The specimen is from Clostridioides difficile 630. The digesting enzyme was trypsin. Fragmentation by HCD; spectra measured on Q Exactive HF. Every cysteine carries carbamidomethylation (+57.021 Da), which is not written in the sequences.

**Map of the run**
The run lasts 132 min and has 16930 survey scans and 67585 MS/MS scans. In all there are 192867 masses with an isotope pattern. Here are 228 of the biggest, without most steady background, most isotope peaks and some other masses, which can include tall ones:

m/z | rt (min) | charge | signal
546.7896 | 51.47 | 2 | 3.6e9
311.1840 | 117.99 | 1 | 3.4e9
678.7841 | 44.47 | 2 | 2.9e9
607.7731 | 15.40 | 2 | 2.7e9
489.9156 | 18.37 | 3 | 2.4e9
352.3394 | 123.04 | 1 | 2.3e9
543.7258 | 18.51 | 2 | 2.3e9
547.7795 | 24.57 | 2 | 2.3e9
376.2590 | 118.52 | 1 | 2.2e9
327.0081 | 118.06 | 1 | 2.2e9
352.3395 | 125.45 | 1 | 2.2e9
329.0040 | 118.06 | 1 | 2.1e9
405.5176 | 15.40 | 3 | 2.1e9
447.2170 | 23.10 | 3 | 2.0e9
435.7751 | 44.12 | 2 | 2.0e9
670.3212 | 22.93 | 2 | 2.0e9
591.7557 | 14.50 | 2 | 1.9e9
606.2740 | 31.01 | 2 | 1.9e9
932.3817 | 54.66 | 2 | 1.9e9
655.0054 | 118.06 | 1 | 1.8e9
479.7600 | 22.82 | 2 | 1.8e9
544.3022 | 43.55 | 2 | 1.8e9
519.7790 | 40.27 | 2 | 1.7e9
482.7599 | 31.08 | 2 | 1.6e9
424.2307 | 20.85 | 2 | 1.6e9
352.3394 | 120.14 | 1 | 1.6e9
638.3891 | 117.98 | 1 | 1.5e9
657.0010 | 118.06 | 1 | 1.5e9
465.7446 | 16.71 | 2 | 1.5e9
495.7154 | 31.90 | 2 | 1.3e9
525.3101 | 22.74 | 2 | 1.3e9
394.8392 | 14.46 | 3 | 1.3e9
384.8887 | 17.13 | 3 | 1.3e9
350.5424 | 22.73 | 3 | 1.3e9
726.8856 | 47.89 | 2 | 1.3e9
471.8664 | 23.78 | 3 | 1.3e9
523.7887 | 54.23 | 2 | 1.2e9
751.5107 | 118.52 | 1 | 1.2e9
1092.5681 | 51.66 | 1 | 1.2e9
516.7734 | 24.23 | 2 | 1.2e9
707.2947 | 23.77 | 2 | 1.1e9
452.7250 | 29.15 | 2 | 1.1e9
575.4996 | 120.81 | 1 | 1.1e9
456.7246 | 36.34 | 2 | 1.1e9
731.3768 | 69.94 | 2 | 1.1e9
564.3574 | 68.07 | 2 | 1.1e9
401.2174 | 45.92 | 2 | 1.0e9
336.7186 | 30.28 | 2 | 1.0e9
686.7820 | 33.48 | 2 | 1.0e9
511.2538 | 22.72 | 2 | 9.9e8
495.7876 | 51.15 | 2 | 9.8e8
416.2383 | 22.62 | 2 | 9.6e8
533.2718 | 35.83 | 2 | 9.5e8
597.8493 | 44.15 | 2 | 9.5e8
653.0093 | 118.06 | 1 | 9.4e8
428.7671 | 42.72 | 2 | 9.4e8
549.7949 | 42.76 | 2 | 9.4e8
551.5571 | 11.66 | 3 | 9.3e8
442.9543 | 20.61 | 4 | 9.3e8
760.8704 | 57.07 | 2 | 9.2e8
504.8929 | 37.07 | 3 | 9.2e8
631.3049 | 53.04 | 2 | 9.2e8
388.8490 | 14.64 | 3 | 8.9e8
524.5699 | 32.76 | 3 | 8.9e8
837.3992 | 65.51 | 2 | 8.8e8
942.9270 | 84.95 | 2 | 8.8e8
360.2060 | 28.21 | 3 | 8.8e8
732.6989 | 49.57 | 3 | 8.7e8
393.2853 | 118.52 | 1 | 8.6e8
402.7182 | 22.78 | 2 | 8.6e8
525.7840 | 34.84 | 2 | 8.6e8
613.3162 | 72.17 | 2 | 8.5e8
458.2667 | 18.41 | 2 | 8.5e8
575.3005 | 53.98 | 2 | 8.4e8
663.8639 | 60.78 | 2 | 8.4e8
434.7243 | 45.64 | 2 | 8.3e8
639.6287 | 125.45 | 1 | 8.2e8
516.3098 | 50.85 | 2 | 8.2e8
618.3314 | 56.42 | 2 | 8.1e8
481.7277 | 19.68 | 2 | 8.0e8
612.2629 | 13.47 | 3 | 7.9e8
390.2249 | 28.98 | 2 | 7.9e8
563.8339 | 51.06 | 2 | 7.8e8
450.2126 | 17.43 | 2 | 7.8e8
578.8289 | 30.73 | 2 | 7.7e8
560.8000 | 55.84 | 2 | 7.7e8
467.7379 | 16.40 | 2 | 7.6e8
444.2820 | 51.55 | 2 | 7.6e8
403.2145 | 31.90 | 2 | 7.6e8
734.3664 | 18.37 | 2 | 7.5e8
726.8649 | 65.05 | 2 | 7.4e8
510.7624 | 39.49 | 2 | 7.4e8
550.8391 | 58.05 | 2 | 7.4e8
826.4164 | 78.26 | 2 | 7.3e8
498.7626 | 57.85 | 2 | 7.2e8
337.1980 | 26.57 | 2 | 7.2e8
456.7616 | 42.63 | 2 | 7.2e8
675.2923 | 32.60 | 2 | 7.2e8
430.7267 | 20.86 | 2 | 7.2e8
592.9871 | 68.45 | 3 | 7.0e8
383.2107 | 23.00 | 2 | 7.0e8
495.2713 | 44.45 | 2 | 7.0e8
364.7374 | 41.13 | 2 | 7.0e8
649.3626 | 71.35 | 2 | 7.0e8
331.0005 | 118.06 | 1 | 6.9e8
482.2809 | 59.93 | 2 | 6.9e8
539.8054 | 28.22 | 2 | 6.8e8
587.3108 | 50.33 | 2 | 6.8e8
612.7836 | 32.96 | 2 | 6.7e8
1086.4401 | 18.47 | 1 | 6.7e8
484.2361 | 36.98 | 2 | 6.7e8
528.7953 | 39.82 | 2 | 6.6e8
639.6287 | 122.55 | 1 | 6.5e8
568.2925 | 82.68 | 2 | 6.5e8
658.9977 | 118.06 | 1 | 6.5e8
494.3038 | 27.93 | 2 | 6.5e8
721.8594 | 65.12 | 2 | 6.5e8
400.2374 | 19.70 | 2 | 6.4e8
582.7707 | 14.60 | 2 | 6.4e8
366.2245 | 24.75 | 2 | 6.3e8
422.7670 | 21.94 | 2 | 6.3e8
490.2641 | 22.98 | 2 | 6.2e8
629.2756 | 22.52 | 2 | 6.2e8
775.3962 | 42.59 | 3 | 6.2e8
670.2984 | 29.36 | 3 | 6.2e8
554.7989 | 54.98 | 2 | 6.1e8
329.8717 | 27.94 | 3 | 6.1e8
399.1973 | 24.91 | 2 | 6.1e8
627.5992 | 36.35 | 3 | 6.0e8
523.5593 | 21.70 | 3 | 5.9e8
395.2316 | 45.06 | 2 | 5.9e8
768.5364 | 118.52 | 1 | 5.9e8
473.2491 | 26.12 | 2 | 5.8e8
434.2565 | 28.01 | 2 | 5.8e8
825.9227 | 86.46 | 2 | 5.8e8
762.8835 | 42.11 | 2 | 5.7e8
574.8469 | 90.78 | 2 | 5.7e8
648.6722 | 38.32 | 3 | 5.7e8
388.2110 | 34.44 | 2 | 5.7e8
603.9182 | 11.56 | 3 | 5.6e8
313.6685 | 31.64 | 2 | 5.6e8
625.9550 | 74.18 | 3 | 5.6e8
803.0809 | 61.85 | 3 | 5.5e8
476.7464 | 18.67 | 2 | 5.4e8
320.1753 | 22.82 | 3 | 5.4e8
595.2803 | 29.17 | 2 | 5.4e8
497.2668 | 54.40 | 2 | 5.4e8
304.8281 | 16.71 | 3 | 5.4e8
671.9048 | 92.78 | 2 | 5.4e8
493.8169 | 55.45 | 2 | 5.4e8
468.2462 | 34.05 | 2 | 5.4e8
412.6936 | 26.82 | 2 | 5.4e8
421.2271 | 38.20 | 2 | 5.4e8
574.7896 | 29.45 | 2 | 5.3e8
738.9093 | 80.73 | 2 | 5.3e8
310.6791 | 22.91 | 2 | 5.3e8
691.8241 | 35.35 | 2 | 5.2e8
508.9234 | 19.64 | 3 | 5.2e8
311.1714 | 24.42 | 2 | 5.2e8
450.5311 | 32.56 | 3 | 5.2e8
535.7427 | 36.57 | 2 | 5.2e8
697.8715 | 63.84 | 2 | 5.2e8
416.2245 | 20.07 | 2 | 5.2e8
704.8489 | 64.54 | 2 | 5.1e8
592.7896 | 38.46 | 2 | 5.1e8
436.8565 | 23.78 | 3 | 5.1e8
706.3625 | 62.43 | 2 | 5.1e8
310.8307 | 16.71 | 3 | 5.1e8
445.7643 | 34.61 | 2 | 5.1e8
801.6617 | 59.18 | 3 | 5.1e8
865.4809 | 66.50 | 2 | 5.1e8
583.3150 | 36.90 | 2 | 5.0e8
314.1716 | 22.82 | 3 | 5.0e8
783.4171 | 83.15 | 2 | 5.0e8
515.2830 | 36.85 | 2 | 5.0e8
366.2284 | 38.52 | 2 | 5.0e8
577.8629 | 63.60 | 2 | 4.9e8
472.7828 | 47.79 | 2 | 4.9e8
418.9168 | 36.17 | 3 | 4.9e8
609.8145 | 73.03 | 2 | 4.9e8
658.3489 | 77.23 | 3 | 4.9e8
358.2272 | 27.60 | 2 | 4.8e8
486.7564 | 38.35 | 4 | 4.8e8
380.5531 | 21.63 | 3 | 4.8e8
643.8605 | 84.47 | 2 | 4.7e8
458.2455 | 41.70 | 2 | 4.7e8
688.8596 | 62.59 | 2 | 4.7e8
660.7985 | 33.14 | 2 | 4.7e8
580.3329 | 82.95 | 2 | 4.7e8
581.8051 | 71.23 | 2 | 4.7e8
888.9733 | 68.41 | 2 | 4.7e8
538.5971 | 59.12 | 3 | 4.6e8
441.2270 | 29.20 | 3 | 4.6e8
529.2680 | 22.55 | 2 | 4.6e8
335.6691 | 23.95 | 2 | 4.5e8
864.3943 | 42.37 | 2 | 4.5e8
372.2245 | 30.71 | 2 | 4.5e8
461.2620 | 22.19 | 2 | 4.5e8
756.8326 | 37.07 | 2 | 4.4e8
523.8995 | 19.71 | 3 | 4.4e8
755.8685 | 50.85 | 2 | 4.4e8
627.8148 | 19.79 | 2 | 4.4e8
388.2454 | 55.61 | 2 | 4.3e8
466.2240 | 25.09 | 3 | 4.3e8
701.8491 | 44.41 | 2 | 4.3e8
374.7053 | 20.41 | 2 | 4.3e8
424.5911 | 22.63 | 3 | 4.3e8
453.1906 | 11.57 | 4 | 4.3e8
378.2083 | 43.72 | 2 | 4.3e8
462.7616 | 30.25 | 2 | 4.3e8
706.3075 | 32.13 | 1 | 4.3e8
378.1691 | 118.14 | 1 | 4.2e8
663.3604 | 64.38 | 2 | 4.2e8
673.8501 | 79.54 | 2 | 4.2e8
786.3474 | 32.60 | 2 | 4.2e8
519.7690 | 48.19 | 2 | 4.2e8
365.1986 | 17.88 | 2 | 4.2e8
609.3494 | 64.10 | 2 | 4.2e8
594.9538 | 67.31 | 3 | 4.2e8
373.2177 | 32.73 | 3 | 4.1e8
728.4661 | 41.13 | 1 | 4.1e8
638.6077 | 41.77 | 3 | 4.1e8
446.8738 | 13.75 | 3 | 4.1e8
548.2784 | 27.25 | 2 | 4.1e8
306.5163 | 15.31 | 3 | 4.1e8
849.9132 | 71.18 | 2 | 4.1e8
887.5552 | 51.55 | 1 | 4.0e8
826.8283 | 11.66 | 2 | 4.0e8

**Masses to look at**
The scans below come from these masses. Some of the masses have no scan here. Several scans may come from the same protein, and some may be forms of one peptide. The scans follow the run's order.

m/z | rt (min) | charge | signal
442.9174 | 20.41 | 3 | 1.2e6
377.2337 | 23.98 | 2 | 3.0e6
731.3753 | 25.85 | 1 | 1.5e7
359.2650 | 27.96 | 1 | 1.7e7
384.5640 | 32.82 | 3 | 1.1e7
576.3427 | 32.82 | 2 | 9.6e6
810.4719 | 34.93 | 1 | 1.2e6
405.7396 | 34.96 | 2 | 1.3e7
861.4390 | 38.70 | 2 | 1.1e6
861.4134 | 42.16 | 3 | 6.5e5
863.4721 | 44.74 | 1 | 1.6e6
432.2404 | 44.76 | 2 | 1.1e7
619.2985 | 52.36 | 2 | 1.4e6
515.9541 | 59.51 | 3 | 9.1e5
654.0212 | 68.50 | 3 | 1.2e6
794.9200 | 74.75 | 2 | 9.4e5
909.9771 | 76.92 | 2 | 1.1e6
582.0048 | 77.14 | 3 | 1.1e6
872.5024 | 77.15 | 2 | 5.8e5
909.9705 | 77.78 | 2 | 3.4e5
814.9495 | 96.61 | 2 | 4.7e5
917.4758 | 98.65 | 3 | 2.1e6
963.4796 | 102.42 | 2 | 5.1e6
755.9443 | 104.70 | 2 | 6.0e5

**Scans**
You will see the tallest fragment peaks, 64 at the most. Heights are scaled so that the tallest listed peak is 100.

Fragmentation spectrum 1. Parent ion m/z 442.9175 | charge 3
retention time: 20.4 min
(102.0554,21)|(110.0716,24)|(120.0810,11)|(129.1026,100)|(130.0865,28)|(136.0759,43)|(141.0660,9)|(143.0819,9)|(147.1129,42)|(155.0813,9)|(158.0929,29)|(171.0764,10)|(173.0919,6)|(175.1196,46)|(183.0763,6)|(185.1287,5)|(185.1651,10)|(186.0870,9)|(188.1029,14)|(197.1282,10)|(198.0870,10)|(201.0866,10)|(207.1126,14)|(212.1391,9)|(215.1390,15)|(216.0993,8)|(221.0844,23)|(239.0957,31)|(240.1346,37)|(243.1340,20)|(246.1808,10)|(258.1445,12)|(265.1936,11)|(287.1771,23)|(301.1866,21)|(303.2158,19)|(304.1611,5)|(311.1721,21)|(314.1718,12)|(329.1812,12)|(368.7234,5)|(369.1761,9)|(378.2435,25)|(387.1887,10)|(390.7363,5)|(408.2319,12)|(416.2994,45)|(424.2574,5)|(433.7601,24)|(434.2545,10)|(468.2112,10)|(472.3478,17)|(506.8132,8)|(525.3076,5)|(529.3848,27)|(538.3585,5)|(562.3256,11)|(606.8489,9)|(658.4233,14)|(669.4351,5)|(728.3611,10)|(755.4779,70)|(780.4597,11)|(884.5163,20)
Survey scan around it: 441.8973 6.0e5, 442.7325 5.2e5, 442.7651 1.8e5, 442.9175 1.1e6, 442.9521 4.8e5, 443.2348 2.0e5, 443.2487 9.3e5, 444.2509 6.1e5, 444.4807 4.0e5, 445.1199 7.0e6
Matched peaks: 175.1196 is y1 +R, 303.2158 is y2 +K, 416.2994 is y3 +I, 529.3848 is y4 +I, 265.1936 is y4^2, 658.4233 is y5 +E, 755.4779 is y6 +P, 378.2435 is y6^2, 884.5163 is y7 +E, 506.8132 is y8^2 +K, 606.8489 is y10^2 +AE, 186.0870 is b2 +NA, 433.7601 is y7-H2O^2, 434.2545 is y7-NH3^2, 562.3256 is y9-H2O^2, 158.0929 is a2, 311.1721 is internal AEK-H2O, 329.1812 is internal AEK, 369.1761 is internal EKE-H2O, 387.1887 is internal EKE, 102.0554 is immonium E
Possible identities:
- NAEKEPEIIKR (99%)

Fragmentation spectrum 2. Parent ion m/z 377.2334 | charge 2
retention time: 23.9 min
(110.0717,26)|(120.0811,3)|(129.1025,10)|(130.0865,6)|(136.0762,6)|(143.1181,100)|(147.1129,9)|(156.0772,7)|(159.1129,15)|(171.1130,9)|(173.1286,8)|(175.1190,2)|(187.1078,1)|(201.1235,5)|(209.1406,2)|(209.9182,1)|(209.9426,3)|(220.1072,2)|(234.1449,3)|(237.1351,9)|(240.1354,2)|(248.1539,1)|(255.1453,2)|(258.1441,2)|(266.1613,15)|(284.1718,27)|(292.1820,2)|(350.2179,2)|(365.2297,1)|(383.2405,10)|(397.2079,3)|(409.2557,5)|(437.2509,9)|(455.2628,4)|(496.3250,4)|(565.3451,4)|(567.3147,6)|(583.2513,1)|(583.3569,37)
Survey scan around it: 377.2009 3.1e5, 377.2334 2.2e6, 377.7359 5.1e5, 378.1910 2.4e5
Matched peaks: 147.1129 is y1 +K, 284.1718 is y2 +H, 383.2405 is y3 +V, 496.3250 is y4 +L, 583.3569 is y5 +S, 292.1820 is y5^2, 171.1130 is b2 +GI, 258.1441 is b3 +S, 129.1025 is y1-H2O, 130.0865 is y1-NH3, 266.1613 is y2-H2O, 365.2297 is y3-H2O, 565.3451 is y5-H2O, 240.1354 is b3-H2O, 143.1181 is a2, 173.1286 is internal IS-CO, 201.1235 is internal IS, 209.1406 is internal VH-CO, 237.1351 is internal VH, 350.2179 is internal LVH, 437.2509 is internal SLVH, 110.0717 is immonium H
Possible identities:
- GISLVHK (90%)

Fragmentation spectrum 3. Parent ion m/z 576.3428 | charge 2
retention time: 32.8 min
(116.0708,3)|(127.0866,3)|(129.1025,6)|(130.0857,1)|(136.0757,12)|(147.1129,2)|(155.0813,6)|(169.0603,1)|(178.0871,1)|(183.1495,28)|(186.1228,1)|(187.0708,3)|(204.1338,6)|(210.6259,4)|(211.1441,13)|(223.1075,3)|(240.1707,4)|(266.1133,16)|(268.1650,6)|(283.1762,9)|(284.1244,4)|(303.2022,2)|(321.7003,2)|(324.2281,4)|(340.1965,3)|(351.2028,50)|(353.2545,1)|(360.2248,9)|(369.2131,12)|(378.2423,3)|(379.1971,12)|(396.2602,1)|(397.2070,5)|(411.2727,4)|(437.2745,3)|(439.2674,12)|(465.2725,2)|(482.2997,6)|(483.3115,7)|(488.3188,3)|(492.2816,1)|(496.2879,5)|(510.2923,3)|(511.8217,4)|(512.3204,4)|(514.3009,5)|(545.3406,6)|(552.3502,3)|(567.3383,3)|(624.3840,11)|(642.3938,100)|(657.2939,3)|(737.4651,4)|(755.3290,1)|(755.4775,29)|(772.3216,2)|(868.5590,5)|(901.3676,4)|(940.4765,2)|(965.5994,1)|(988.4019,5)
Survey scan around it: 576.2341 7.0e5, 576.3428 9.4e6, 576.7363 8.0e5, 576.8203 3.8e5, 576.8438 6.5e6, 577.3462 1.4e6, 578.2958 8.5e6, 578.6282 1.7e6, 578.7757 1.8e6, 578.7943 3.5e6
Matched peaks: 147.1129 is y1 +K, 204.1338 is y2 +G, 303.2022 is y3 +V, 360.2248 is y4 +G, 488.3188 is y5 +K, 545.3406 is y6 +G, 642.3938 is y7 +P, 321.7003 is y7^2, 755.4775 is y8 +L, 378.2423 is y8^2, 868.5590 is y9 +I, 483.3115 is y10^2 +P, 511.8217 is y11^2 +G, 187.0708 is b2 +EG, 284.1244 is b3 +P, 397.2070 is b4 +I, 510.2923 is b5 +L, 129.1025 is y1-H2O, 130.0857 is y1-NH3, 186.1228 is y2-H2O, 169.0603 is b2-H2O, 266.1133 is b3-H2O, 379.1971 is b4-H2O, 492.2816 is b5-H2O, 369.2131 is a4, 482.2997 is a5, 567.3383 is precursor-H2O^2, 127.0866 is internal GP-CO, 155.0813 is internal GP, 183.1495 is internal PI-CO, 211.1441 is internal PI, 268.1650 is internal GPI, 283.1762 is internal PGK, 324.2281 is internal PIL, 340.1965 is internal PGKG, 396.2602 is internal LPGK, 439.2674 is internal PGKGV, 496.2879 is internal PGKGVG, 512.3204 is y11^2 isotope
Possible identities:
- EGPILPGKGVGK (99%)

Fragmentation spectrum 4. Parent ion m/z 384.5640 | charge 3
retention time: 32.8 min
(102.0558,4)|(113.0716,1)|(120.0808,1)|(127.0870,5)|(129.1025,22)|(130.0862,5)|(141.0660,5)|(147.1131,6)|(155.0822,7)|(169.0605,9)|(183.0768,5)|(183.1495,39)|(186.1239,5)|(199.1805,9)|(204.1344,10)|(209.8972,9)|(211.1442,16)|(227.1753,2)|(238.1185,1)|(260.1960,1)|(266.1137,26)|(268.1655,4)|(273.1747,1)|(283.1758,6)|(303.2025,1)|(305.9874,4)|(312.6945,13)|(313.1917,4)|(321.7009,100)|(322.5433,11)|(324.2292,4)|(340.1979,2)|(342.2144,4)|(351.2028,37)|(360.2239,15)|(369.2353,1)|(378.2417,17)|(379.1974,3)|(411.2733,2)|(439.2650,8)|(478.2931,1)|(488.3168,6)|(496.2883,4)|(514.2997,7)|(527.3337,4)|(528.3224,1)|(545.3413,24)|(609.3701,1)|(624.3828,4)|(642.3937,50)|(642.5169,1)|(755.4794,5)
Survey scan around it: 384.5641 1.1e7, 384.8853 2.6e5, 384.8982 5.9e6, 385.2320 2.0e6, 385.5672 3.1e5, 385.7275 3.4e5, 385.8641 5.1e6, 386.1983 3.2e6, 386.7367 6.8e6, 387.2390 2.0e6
The same neutral mass as scan 3, at another charge and at about the same time. Recurring here: that scan's y3, y4, y5, y6, y7, y7^2, y8 and y8^2.
Matched peaks: 147.1131 is y1 +K, 204.1344 is y2 +G, 303.2025 is y3 +V, 360.2239 is y4 +G, 488.3168 is y5 +K, 545.3413 is y6 +G, 273.1747 is y6^2, 642.3937 is y7 +P, 321.7009 is y7^2, 755.4794 is y8 +L, 378.2417 is y8^2, 322.5433 is y10^3 +PI, 129.1025 is y1-H2O, 130.0862 is y1-NH3, 186.1239 is y2-H2O, 342.2144 is y4-H2O, 169.0605 is b2-H2O, 266.1137 is b3-H2O, 379.1974 is b4-H2O, 102.0558 is a1, 127.0870 is internal GP-CO, 155.0822 is internal GP, 183.1495 is internal PI-CO, 199.1805 is internal IL-CO, 211.1442 is internal PI, 227.1753 is internal IL, 268.1655 is internal GPI, 283.1758 is internal PGK, 324.2292 is internal PIL, 340.1979 is internal PGKG, 439.2650 is internal PGKGV, 496.2883 is internal PGKGVG
Possible identities:
- EGPILPGKGVGK (99%)

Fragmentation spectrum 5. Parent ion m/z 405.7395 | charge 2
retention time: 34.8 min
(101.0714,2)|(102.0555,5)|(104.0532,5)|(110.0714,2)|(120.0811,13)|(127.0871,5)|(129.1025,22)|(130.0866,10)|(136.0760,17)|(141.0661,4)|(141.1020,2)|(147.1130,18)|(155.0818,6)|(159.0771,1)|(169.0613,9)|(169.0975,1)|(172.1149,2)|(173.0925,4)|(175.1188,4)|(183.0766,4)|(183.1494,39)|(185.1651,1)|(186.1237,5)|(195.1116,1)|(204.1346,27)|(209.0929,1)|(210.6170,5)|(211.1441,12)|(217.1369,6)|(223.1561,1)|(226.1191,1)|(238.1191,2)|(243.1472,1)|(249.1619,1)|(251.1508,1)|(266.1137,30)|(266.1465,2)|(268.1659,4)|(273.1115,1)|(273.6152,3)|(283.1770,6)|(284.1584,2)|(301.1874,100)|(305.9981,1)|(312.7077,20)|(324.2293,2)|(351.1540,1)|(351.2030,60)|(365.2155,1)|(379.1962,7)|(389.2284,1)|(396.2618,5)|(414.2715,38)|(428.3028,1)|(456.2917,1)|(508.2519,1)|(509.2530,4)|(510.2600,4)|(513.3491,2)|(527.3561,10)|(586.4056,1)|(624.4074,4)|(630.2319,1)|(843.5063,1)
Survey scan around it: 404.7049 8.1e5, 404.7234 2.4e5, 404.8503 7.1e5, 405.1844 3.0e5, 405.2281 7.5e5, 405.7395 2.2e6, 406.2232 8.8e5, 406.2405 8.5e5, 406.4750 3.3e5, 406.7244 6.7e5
Compared with scan 4, the neutral mass is about 341.21 Da lighter. Recurring here: scan 4's y1 and y2. Shifted by that mass: scan 4's y7 to 301.1874 (y3 here), y8 to 414.2715 (y4 here).
Matched peaks: 147.1130 is y1 +K, 204.1346 is y2 +G, 301.1874 is y3 +P, 414.2715 is y4 +L, 527.3561 is y5 +I, 624.4074 is y6 +P, 312.7077 is y6^2, 129.1025 is y1-H2O, 130.0866 is y1-NH3, 186.1237 is y2-H2O, 283.1770 is y3-H2O, 284.1584 is y3-NH3, 396.2618 is y4-H2O, 169.0613 is b2-H2O, 266.1137 is b3-H2O, 379.1962 is b4-H2O, 102.0555 is a1, 159.0771 is a2, 127.0871 is internal GP-CO, 155.0818 is internal GP, 183.1494 is internal PI-CO, 211.1441 is internal PI, 268.1659 is internal GPI, 324.2293 is internal PIL
Possible identities:
- EGPILPGK (99%)

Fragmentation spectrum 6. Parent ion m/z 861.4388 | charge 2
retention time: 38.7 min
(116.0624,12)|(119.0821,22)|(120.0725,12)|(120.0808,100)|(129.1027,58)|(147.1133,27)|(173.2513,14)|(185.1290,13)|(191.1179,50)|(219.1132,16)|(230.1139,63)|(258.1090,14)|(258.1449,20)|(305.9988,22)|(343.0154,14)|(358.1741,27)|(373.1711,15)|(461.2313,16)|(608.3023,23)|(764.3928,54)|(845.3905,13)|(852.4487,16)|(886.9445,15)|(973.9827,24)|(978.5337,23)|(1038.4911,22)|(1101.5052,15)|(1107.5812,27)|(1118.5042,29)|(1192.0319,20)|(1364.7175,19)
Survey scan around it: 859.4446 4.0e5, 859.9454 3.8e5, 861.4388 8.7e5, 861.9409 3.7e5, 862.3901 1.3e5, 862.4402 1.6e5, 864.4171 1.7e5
Matched peaks: 147.1133 is y1 +K, 461.2313 is y4 +ANE, 608.3023 is y5 +F, 764.3928 is y7 +GV, 978.5337 is y9 +TI, 1107.5812 is y10 +E, 1364.7175 is y12 +EK, 230.1139 is b2 +TQ, 358.1741 is b3 +Q, 845.3905 is b7, 129.1027 is y1-H2O, 258.1449 is y2-H2O, 373.1711 is y3-NH3, 852.4487 is precursor-H2O^2, 191.1179 is internal FA-CO, 219.1132 is internal FA, 258.1090 is internal QE, 120.0808 is immonium F
Possible identities:
- TQQEKETIGVFANEK (99%)

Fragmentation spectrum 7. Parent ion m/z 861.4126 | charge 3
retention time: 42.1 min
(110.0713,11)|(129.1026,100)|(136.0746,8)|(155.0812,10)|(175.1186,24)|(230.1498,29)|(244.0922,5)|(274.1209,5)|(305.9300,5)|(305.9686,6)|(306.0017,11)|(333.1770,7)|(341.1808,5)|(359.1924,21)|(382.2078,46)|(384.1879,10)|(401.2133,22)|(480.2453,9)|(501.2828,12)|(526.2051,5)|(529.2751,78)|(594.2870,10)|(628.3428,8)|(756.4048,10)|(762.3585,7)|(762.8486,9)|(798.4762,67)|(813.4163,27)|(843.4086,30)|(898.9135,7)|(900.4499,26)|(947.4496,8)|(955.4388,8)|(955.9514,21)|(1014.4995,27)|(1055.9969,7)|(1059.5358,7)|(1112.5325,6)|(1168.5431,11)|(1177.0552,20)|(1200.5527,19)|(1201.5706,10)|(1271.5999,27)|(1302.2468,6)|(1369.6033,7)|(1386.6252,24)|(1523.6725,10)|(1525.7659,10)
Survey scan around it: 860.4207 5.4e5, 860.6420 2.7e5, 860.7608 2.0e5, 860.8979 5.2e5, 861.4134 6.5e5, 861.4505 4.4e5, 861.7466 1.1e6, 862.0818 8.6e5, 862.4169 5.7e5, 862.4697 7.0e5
Matched peaks: 175.1186 is y1 +R, 401.2133 is y3 +PE, 529.2751 is y5 +GA, 628.3428 is y6 +V, 756.4048 is y8 +GA, 813.4163 is y9 +G, 900.4499 is y10 +S, 1014.4995 is y11 +N, 1200.5527 is y13 +GE, 1271.5999 is y14 +A, 1386.6252 is y15 +D, 1523.6725 is y16 +H, 762.3585 is y16^2, 898.9135 is y18^2 +CL, 955.4388 is y19^2 +I, 1112.5325 is y22^2 +NSI, 1177.0552 is y23^2 +E, 230.1498 is b2 +TK, 359.1924 is b3 +E, 1059.5358 is b9, 1055.9969 is b21^2, 384.1879 is y3-NH3, 1369.6033 is y15-NH3, 1168.5431 is y23-NH3^2, 341.1808 is b3-H2O, 244.0922 is internal EN, 274.1209 is internal IC, 526.2051 is internal CLHD, 110.0713 is immonium H
Possible identities:
- TKENSIICLHDAGENSGGAVGAPER (99%)

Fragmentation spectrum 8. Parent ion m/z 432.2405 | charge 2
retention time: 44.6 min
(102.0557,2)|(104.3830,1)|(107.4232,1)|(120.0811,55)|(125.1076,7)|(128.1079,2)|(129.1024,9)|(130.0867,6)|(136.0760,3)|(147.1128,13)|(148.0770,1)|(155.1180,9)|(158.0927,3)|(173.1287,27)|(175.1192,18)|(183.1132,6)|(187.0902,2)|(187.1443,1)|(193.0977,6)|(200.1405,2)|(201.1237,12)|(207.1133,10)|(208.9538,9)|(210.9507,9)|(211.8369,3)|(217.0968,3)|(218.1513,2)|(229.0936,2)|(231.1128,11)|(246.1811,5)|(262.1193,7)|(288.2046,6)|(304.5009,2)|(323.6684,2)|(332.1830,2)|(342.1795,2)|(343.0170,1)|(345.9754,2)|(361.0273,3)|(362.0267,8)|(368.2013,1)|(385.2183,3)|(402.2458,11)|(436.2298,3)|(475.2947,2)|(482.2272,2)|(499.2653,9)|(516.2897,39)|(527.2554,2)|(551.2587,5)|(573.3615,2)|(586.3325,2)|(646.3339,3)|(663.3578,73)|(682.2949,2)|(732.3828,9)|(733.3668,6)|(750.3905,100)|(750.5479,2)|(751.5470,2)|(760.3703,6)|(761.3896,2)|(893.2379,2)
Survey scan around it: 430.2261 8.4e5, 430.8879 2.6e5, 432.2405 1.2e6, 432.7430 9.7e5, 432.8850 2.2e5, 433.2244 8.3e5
Matched peaks: 175.1192 is y1 +R, 288.2046 is y2 +I, 402.2458 is y3 +N, 516.2897 is y4 +N, 663.3578 is y5 +F, 332.1830 is y5^2, 750.3905 is y6 +S, 201.1237 is b2 +LS, 158.0927 is y1-NH3, 385.2183 is y3-NH3, 499.2653 is y4-NH3, 646.3339 is y5-NH3, 323.6684 is y5-NH3^2, 732.3828 is y6-H2O, 733.3668 is y6-NH3, 183.1132 is b2-H2O, 173.1287 is a2, 229.0936 is internal NN, 262.1193 is internal FN, 342.1795 is internal NNI, 120.0811 is immonium F
Possible identities:
- LSFNNIR (99%)

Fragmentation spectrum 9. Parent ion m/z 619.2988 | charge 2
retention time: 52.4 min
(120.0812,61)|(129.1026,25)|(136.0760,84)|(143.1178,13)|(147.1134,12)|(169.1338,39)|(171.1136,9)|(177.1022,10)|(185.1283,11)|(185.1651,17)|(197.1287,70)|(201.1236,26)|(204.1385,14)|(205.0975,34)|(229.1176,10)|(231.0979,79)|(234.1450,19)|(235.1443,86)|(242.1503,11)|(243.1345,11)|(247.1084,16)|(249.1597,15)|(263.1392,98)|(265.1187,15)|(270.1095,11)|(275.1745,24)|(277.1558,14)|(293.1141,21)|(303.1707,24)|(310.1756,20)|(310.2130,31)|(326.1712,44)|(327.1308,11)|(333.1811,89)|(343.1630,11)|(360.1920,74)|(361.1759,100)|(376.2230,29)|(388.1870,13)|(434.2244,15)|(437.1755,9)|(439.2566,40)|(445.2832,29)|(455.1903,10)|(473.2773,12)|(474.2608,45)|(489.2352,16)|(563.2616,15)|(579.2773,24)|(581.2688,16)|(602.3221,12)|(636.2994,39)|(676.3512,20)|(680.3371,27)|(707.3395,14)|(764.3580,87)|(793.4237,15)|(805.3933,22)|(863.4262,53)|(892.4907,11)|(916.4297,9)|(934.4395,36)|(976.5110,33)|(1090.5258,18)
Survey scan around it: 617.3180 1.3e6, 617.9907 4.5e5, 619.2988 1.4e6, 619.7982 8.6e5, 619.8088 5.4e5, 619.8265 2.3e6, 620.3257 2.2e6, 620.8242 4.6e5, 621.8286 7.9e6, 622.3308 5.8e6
Matched peaks: 147.1134 is y1 +K, 234.1450 is y2 +S, 434.2244 is y4 +AE, 563.2616 is y5 +E, 676.3512 is y6 +I, 805.3933 is y7 +E, 934.4395 is y8 +E, 1090.5258 is y10 +GV, 205.0975 is b2 +FG, 129.1026 is y1-H2O, 916.4297 is y8-H2O, 177.1022 is a2, 120.0812 is immonium F
Possible identities:
- FGVEEIEAESK (90%)
Likely also present: VYLVGAGPGDYK (2+, m/z 619.82): 263.1392 is b2, 310.1756 is y2, 376.2230 is b3, 579.2773 is y5, 636.2994 is y6, 707.3395 is y7, 764.3580 is y8, 863.4262 is y9, 976.5110 is y10

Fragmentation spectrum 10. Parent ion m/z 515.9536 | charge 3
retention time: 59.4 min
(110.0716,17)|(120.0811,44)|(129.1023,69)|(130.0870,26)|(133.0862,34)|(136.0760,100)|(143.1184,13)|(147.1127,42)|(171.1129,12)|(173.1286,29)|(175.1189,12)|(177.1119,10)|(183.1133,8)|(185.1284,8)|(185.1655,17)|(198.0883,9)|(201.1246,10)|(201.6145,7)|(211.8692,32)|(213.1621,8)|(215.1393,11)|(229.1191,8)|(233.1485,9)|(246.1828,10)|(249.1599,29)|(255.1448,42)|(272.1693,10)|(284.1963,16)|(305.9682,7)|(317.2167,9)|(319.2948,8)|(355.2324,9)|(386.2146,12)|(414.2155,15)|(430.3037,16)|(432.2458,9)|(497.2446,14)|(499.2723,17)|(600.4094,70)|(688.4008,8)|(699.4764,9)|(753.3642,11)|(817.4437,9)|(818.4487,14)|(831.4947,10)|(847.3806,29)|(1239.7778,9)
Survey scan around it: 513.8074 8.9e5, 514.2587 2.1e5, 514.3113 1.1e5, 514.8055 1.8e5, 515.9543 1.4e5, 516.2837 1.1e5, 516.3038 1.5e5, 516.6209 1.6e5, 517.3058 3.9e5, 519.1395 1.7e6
Matched peaks: 147.1127 is y1 +K, 246.1828 is y2 +V, 317.2167 is y3 +A, 430.3037 is y4 +I, 600.4094 is y6 +GI, 699.4764 is y7 +V, 414.2155 is b3 +YIH, 847.3806 is b7, 129.1023 is y1-H2O, 130.0870 is y1-NH3, 249.1599 is a2, 386.2146 is a3, 143.1184 is internal GI-CO, 171.1129 is internal GI, 185.1284 is internal IA, 284.1963 is internal GII, 355.2324 is internal GIIA, 110.0716 is immonium H, 136.0760 is immonium Y
Possible identities:
- YIHSMTNVGIIAVK (98%)

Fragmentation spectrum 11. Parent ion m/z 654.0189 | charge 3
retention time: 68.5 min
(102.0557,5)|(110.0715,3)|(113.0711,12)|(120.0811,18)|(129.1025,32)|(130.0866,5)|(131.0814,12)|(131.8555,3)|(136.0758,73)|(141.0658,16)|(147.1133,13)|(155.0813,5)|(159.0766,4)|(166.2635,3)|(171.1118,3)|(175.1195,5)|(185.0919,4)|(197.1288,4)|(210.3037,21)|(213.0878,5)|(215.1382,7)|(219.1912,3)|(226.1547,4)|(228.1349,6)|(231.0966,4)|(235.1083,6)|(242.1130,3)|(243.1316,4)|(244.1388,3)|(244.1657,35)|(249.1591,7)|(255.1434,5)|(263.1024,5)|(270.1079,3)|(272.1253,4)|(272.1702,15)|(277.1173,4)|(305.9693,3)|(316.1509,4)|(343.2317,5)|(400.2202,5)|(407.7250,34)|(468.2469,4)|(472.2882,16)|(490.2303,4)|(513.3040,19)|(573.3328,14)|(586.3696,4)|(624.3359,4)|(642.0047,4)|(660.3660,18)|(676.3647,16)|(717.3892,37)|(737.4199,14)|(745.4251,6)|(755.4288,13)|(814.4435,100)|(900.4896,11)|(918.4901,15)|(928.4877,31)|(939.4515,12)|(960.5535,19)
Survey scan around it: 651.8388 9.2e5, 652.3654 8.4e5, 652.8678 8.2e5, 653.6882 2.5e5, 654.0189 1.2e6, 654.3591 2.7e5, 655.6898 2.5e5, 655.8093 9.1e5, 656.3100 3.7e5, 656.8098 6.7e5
Matched peaks: 175.1195 is y1 +R, 272.1702 is y2 +P, 472.2882 is y4 +SL, 573.3328 is y5 +T, 660.3660 is y6 +S, 717.3892 is y7 +G, 814.4435 is y8 +P, 407.7250 is y8^2, 243.1316 is b2 +EI, 755.4288 is b7, 918.4901 is b8 +Y, 255.1434 is y2-NH3, 228.1349 is y4-NH3^2, 468.2469 is b4-H2O, 624.3359 is b6-H2O, 737.4199 is b7-H2O, 900.4896 is b8-H2O, 102.0557 is a1, 215.1382 is a2, 343.2317 is a3, 155.0813 is internal PG, 185.0919 is internal N[Deamidated]P-CO, 213.0878 is internal N[Deamidated]P, 242.1130 is internal PGS, 270.1079 is internal N[Deamidated]PG, 272.1253 is internal DGV, 400.2202 is internal KDGV, 136.0758 is immonium Y
Possible identities:
- EIKDGVLYIN[Deamidated]PGSTSLPR (75%)
- EIKDGVLYINPGSTSLPR picked at isotope +1 (15%)
Deamidation and a 13C precursor both add about 1 Da.

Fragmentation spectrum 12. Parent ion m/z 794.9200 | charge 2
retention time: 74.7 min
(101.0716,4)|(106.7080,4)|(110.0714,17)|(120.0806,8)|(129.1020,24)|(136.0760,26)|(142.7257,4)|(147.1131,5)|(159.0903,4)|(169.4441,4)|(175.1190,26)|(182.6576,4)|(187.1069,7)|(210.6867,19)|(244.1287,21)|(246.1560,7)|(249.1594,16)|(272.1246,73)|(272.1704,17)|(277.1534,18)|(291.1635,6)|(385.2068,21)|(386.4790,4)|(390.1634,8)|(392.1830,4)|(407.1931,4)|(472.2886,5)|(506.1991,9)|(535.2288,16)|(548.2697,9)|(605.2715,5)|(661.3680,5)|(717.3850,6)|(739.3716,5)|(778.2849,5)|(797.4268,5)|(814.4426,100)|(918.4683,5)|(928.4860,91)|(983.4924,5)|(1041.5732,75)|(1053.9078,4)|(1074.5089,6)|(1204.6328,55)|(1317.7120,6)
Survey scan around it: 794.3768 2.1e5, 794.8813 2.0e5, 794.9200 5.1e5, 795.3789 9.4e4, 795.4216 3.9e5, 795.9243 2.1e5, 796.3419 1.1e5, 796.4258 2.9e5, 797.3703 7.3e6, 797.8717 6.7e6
Matched peaks: 175.1190 is y1 +R, 272.1704 is y2 +P, 472.2886 is y4 +SL, 717.3850 is y7 +GST, 814.4426 is y8 +P, 928.4860 is y9 +N, 1041.5732 is y10 +I, 1204.6328 is y11 +Y, 1317.7120 is y12 +L, 272.1246 is b3 +DGV, 385.2068 is b4 +L, 548.2697 is b5 +Y, 661.3680 is b6 +I, 797.4268 is y8-NH3, 244.1287 is a3, 249.1594 is internal LY-CO, 277.1534 is internal LY, 136.0760 is immonium Y
Possible identities:
- DGVLYINPGSTSLPR (99%)

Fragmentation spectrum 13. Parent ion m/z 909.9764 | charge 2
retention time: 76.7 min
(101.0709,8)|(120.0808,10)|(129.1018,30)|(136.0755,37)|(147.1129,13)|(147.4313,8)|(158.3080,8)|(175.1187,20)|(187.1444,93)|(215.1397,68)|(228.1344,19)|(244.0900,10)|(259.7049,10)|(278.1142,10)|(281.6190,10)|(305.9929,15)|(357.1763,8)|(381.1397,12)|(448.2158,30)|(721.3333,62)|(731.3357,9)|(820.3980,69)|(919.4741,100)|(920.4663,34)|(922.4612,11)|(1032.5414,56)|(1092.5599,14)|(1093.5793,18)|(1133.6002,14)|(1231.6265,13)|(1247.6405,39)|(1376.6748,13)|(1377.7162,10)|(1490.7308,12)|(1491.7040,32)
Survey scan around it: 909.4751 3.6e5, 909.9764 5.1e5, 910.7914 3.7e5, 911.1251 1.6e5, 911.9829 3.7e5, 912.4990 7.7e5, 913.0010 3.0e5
Matched peaks: 175.1187 is y1 +R, 448.2158 is y4 +GTD, 721.3333 is y6 +CI, 820.3980 is y7 +V, 919.4741 is y8 +V, 1032.5414 is y9 +I, 1133.6002 is y10 +T, 1247.6405 is y11 +N, 1376.6748 is y12 +E, 1490.7308 is y13 +N, 215.1397 is b2 +TI, 187.1444 is a2, 228.1344 is internal IN, 357.1763 is internal INE
Possible identities:
- TIINENTIVVCIGTDR picked at isotope +1 (99%)

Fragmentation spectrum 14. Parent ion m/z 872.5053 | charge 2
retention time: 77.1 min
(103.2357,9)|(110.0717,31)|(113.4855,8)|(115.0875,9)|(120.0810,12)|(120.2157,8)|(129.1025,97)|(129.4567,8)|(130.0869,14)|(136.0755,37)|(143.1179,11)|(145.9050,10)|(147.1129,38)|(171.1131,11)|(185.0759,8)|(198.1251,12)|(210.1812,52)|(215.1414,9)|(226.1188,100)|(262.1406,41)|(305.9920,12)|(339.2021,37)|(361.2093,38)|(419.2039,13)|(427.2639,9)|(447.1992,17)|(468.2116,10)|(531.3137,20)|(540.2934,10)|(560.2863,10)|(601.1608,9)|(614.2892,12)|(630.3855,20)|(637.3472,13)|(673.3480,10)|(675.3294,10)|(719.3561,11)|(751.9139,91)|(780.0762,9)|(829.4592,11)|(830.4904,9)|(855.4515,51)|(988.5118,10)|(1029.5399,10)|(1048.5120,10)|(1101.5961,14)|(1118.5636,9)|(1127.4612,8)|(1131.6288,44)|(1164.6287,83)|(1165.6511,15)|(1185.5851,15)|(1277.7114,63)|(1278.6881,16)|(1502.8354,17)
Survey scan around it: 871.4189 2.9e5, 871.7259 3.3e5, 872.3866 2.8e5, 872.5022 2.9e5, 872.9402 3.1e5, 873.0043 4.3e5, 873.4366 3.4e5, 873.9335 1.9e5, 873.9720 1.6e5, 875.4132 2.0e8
Matched peaks: 147.1129 is y1 +K, 262.1406 is y2 +D, 361.2093 is y3 +V, 531.3137 is y5 +GI, 630.3855 is y6 +V, 830.4904 is y8 +SI, 1164.6287 is y11 +GNY, 1277.7114 is y12 +I, 1502.8354 is y14 +PQ, 751.9139 is y14^2, 129.1025 is y1-H2O, 130.0869 is y1-NH3, 339.2021 is internal LPQ, 136.0755 is immonium Y
Possible identities:
- KLPQIGNYSIVGIVDK (99%)

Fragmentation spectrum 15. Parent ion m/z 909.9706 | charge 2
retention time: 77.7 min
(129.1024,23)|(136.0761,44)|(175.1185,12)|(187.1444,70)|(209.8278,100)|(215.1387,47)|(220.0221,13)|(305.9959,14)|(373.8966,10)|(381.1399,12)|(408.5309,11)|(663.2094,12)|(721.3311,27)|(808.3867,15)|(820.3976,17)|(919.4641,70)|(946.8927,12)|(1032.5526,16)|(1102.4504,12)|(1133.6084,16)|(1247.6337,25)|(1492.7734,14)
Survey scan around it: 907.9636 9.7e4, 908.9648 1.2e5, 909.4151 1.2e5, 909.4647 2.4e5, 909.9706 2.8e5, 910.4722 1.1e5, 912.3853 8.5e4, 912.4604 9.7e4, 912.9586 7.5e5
Matched peaks: 175.1185 is y1 +R, 721.3311 is y6, 820.3976 is y7 +V, 919.4641 is y8 +V, 1032.5526 is y9 +I, 1133.6084 is y10 +T, 1247.6337 is y11 +N, 215.1387 is b2 +TI, 187.1444 is a2
Possible identities:
- TIIN[Deamidated]ENTIVVCIGTDR (45%)
- TIINENTIVVCIGTDR picked at isotope +1 (45%)
Deamidation and a 13C precursor both add about 1 Da.

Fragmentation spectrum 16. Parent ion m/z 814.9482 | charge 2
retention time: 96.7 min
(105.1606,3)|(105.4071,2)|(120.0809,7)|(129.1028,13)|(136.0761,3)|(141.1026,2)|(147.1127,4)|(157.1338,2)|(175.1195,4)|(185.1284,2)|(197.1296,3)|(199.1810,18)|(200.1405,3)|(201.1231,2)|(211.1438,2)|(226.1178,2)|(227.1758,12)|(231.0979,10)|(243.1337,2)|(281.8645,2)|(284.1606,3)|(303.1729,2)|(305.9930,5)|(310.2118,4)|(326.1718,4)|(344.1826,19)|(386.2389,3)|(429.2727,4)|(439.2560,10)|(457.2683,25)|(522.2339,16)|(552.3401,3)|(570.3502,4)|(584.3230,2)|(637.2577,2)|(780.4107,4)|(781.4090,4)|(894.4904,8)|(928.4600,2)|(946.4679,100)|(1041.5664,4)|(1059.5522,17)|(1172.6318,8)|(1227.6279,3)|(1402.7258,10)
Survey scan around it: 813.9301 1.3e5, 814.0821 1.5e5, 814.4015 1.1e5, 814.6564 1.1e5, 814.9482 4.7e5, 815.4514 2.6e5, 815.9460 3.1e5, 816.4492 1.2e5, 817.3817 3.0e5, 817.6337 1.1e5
Matched peaks: 175.1195 is y1 +R, 522.2339 is y4 +SME, 637.2577 is y5 +D, 946.4679 is y8 +PVI, 1059.5522 is y9 +I, 1172.6318 is y10 +L, 1402.7258 is y12 +TE, 227.1758 is b2 +II, 457.2683 is b4 +TE, 570.3502 is b5 +L, 928.4600 is y8-H2O, 310.2118 is b3-H2O, 439.2560 is b4-H2O, 552.3401 is b5-H2O, 199.1810 is a2, 429.2727 is a4, 197.1296 is internal PV, 211.1438 is internal IP, 231.0979 is internal TE, 243.1337 is internal EL, 326.1718 is internal ITE-H2O, 344.1826 is internal ITE
Possible identities:
- IITELIPVIDSMER (99%)

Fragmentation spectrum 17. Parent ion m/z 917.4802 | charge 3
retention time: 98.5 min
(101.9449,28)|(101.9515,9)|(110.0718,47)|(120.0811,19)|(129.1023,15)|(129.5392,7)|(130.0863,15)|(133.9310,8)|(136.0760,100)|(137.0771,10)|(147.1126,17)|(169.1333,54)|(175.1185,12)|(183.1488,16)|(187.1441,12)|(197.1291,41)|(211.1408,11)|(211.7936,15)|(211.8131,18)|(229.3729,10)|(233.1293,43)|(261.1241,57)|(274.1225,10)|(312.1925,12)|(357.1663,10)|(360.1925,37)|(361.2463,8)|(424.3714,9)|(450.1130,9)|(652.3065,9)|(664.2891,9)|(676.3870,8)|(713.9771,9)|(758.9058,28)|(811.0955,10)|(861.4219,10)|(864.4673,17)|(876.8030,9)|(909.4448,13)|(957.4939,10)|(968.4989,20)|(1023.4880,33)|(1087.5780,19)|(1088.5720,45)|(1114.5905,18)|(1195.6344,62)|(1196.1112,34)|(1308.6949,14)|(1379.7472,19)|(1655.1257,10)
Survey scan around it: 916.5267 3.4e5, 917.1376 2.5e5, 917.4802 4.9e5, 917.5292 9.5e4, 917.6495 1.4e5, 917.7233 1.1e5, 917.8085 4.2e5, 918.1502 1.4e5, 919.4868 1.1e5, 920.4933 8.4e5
Matched peaks: 147.1126 is y1 +K, 361.2463 is y3 +TI, 676.3870 is y6 +SLD, 968.4989 is y8 +YE, 1195.6344 is y10 +NI, 1308.6949 is y11 +L, 1379.7472 is y12 +A, 758.9058 is y13^2 +H, 261.1241 is b2 +YP, 360.1925 is b3 +V, 909.4448 is b8, 1023.4880 is b9 +N, 129.1023 is y1-H2O, 130.0863 is y1-NH3, 233.1293 is a2, 169.1333 is internal PV-CO, 197.1291 is internal PV, 110.0718 is immonium H, 136.0760 is immonium Y
Possible identities:
- YPVYGTLDNPIHALNIYESLDTIK picked at isotope +1 (60%)
- YPVYGTLDN[Deamidated]PIHALNIYESLDTIK (35%)
Deamidation and a 13C precursor both add about 1 Da.

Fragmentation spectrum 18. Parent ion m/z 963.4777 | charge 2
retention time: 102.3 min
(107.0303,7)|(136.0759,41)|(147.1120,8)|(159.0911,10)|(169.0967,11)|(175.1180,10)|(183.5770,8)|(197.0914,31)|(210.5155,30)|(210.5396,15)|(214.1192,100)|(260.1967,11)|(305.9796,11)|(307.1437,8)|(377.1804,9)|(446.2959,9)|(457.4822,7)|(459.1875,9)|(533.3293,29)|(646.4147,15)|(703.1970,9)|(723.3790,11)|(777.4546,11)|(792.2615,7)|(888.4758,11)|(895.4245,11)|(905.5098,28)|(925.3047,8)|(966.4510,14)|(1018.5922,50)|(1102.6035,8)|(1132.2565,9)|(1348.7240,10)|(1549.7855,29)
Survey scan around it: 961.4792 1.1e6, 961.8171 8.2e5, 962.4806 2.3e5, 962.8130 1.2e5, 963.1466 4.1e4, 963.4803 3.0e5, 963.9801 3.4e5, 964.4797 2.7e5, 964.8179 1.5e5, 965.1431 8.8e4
Matched peaks: 147.1120 is y1 +K, 260.1967 is y2 +L, 446.2959 is y4 +SV, 533.3293 is y5 +S, 646.4147 is y6 +L, 777.4546 is y7 +M, 905.5098 is y8 +Q, 1018.5922 is y9 +I, 1549.7855 is y14, 214.1192 is b2 +VN, 377.1804 is b3 +Y, 888.4758 is y8-NH3, 197.0914 is b2-NH3, 792.2615 is b7-NH3, 136.0759 is immonium Y
Possible identities:
- VNYSDDDVIQMLSSVLK (99%)

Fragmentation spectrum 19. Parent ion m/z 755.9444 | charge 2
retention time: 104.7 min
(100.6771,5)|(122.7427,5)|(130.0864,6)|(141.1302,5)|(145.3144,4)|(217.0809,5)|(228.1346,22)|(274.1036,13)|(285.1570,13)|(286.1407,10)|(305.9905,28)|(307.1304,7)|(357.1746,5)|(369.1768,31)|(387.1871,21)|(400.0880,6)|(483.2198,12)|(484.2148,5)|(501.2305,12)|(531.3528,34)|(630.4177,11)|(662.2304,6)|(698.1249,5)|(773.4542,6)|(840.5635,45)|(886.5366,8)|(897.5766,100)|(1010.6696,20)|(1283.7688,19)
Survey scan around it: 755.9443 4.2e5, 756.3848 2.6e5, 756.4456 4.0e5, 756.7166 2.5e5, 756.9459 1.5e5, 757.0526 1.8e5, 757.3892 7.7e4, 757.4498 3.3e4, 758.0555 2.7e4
Matched peaks: 531.3528 is y5, 630.4177 is y6 +V, 840.5635 is y8 +PL, 897.5766 is y9 +G, 1010.6696 is y10 +L, 1283.7688 is y13 +GDT, 228.1346 is b2 +[Carbamyl]-AI, 285.1570 is b3 +G, 501.2305 is b5 +DT, 130.0864 is y1-NH3, 483.2198 is b5-H2O, 217.0809 is internal DT, 274.1036 is internal GDT, 286.1407 is internal IGD, 387.1871 is internal IGDT
Possible identities:
- [Carbamyl]-AIGDTLGPLVGTILK (80%)

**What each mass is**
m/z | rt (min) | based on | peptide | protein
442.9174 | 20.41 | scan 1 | NAEKEPEIIKR | Polysaccharide deacetylase (Q183F9)
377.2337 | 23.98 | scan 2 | GISLVHK | grpE
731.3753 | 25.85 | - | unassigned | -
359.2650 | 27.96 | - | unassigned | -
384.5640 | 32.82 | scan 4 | EGPILPGKGVGK | Sporulation protein yyac (Q18CL8)
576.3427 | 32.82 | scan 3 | EGPILPGKGVGK | Sporulation protein yyac (Q18CL8)
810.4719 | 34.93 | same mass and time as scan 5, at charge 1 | EGPILPGK | Sporulation protein yyac (Q18CL8)
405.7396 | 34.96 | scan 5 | EGPILPGK | Sporulation protein yyac (Q18CL8)
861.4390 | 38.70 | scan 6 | TQQEKETIGVFANEK | grpE
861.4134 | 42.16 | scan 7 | TKENSIICLHDAGENSGGAVGAPER | Polysaccharide deacetylase (Q183F9)
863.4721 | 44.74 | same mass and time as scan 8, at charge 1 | LSFNNIR | Sporulation protein yyac (Q18CL8)
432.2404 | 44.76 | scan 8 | LSFNNIR | Sporulation protein yyac (Q18CL8)
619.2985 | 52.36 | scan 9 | FGVEEIEAESK | grpE
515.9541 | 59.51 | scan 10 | YIHSMTNVGIIAVK | Phosphoesterase (Q180F1)
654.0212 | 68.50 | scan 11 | EIKDGVLYIN[Deamidated]PGSTSLPR (uncertain) | Phosphoesterase (Q180F1)
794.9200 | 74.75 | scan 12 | DGVLYINPGSTSLPR | Phosphoesterase (Q180F1)
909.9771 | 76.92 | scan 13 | TIINENTIVVCIGTDR picked at isotope +1 | Sporulation protein yyac (Q18CL8)
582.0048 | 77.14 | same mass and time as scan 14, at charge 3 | KLPQIGNYSIVGIVDK | Sporulation protein yyac (Q18CL8)
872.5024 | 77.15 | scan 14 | KLPQIGNYSIVGIVDK | Sporulation protein yyac (Q18CL8)
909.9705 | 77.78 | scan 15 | TIIN[Deamidated]ENTIVVCIGTDR (uncertain) | Sporulation protein yyac (Q18CL8)
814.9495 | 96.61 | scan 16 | IITELIPVIDSMER | grpE
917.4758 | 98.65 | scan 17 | YPVYGTLDNPIHALNIYESLDTIK picked at isotope +1 (uncertain) | Sporulation protein yyac (Q18CL8)
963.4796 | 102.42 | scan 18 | VNYSDDDVIQMLSSVLK | Sporulation protein yyac (Q18CL8)
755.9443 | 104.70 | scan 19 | [Carbamyl]-AIGDTLGPLVGTILK (uncertain) | Sporulation protein yyac (Q18CL8), if the peptide is right

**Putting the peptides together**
- Scans 1 and 7: 2 peptides of Polysaccharide deacetylase (CD630_27240, Q183F9). These scans cover residues 77-87 and 183-207 of its 232 residues.
- Scans 2, 6, 9 and 16: 4 peptides of Protein GrpE (grpE, Q182F1). These scans cover residues 91-119, 134-140 and 149-159 of its 206 residues.
- Scans 3, 4, 5, 8, 13, 14, 15, 17 and 18: 7 peptides of Sporulation protein yyac (CD630_01290, Q18CL8). These scans cover residues 12-44, 65-88, 116-143 and 150-156 of its 175 residues. Scan 19 may belong here too.
- Scans 10, 11 and 12: 3 peptides of Phosphoesterase (CD630_33070, Q180F1). These scans cover residues 41-54 and 115-132 of its 156 residues.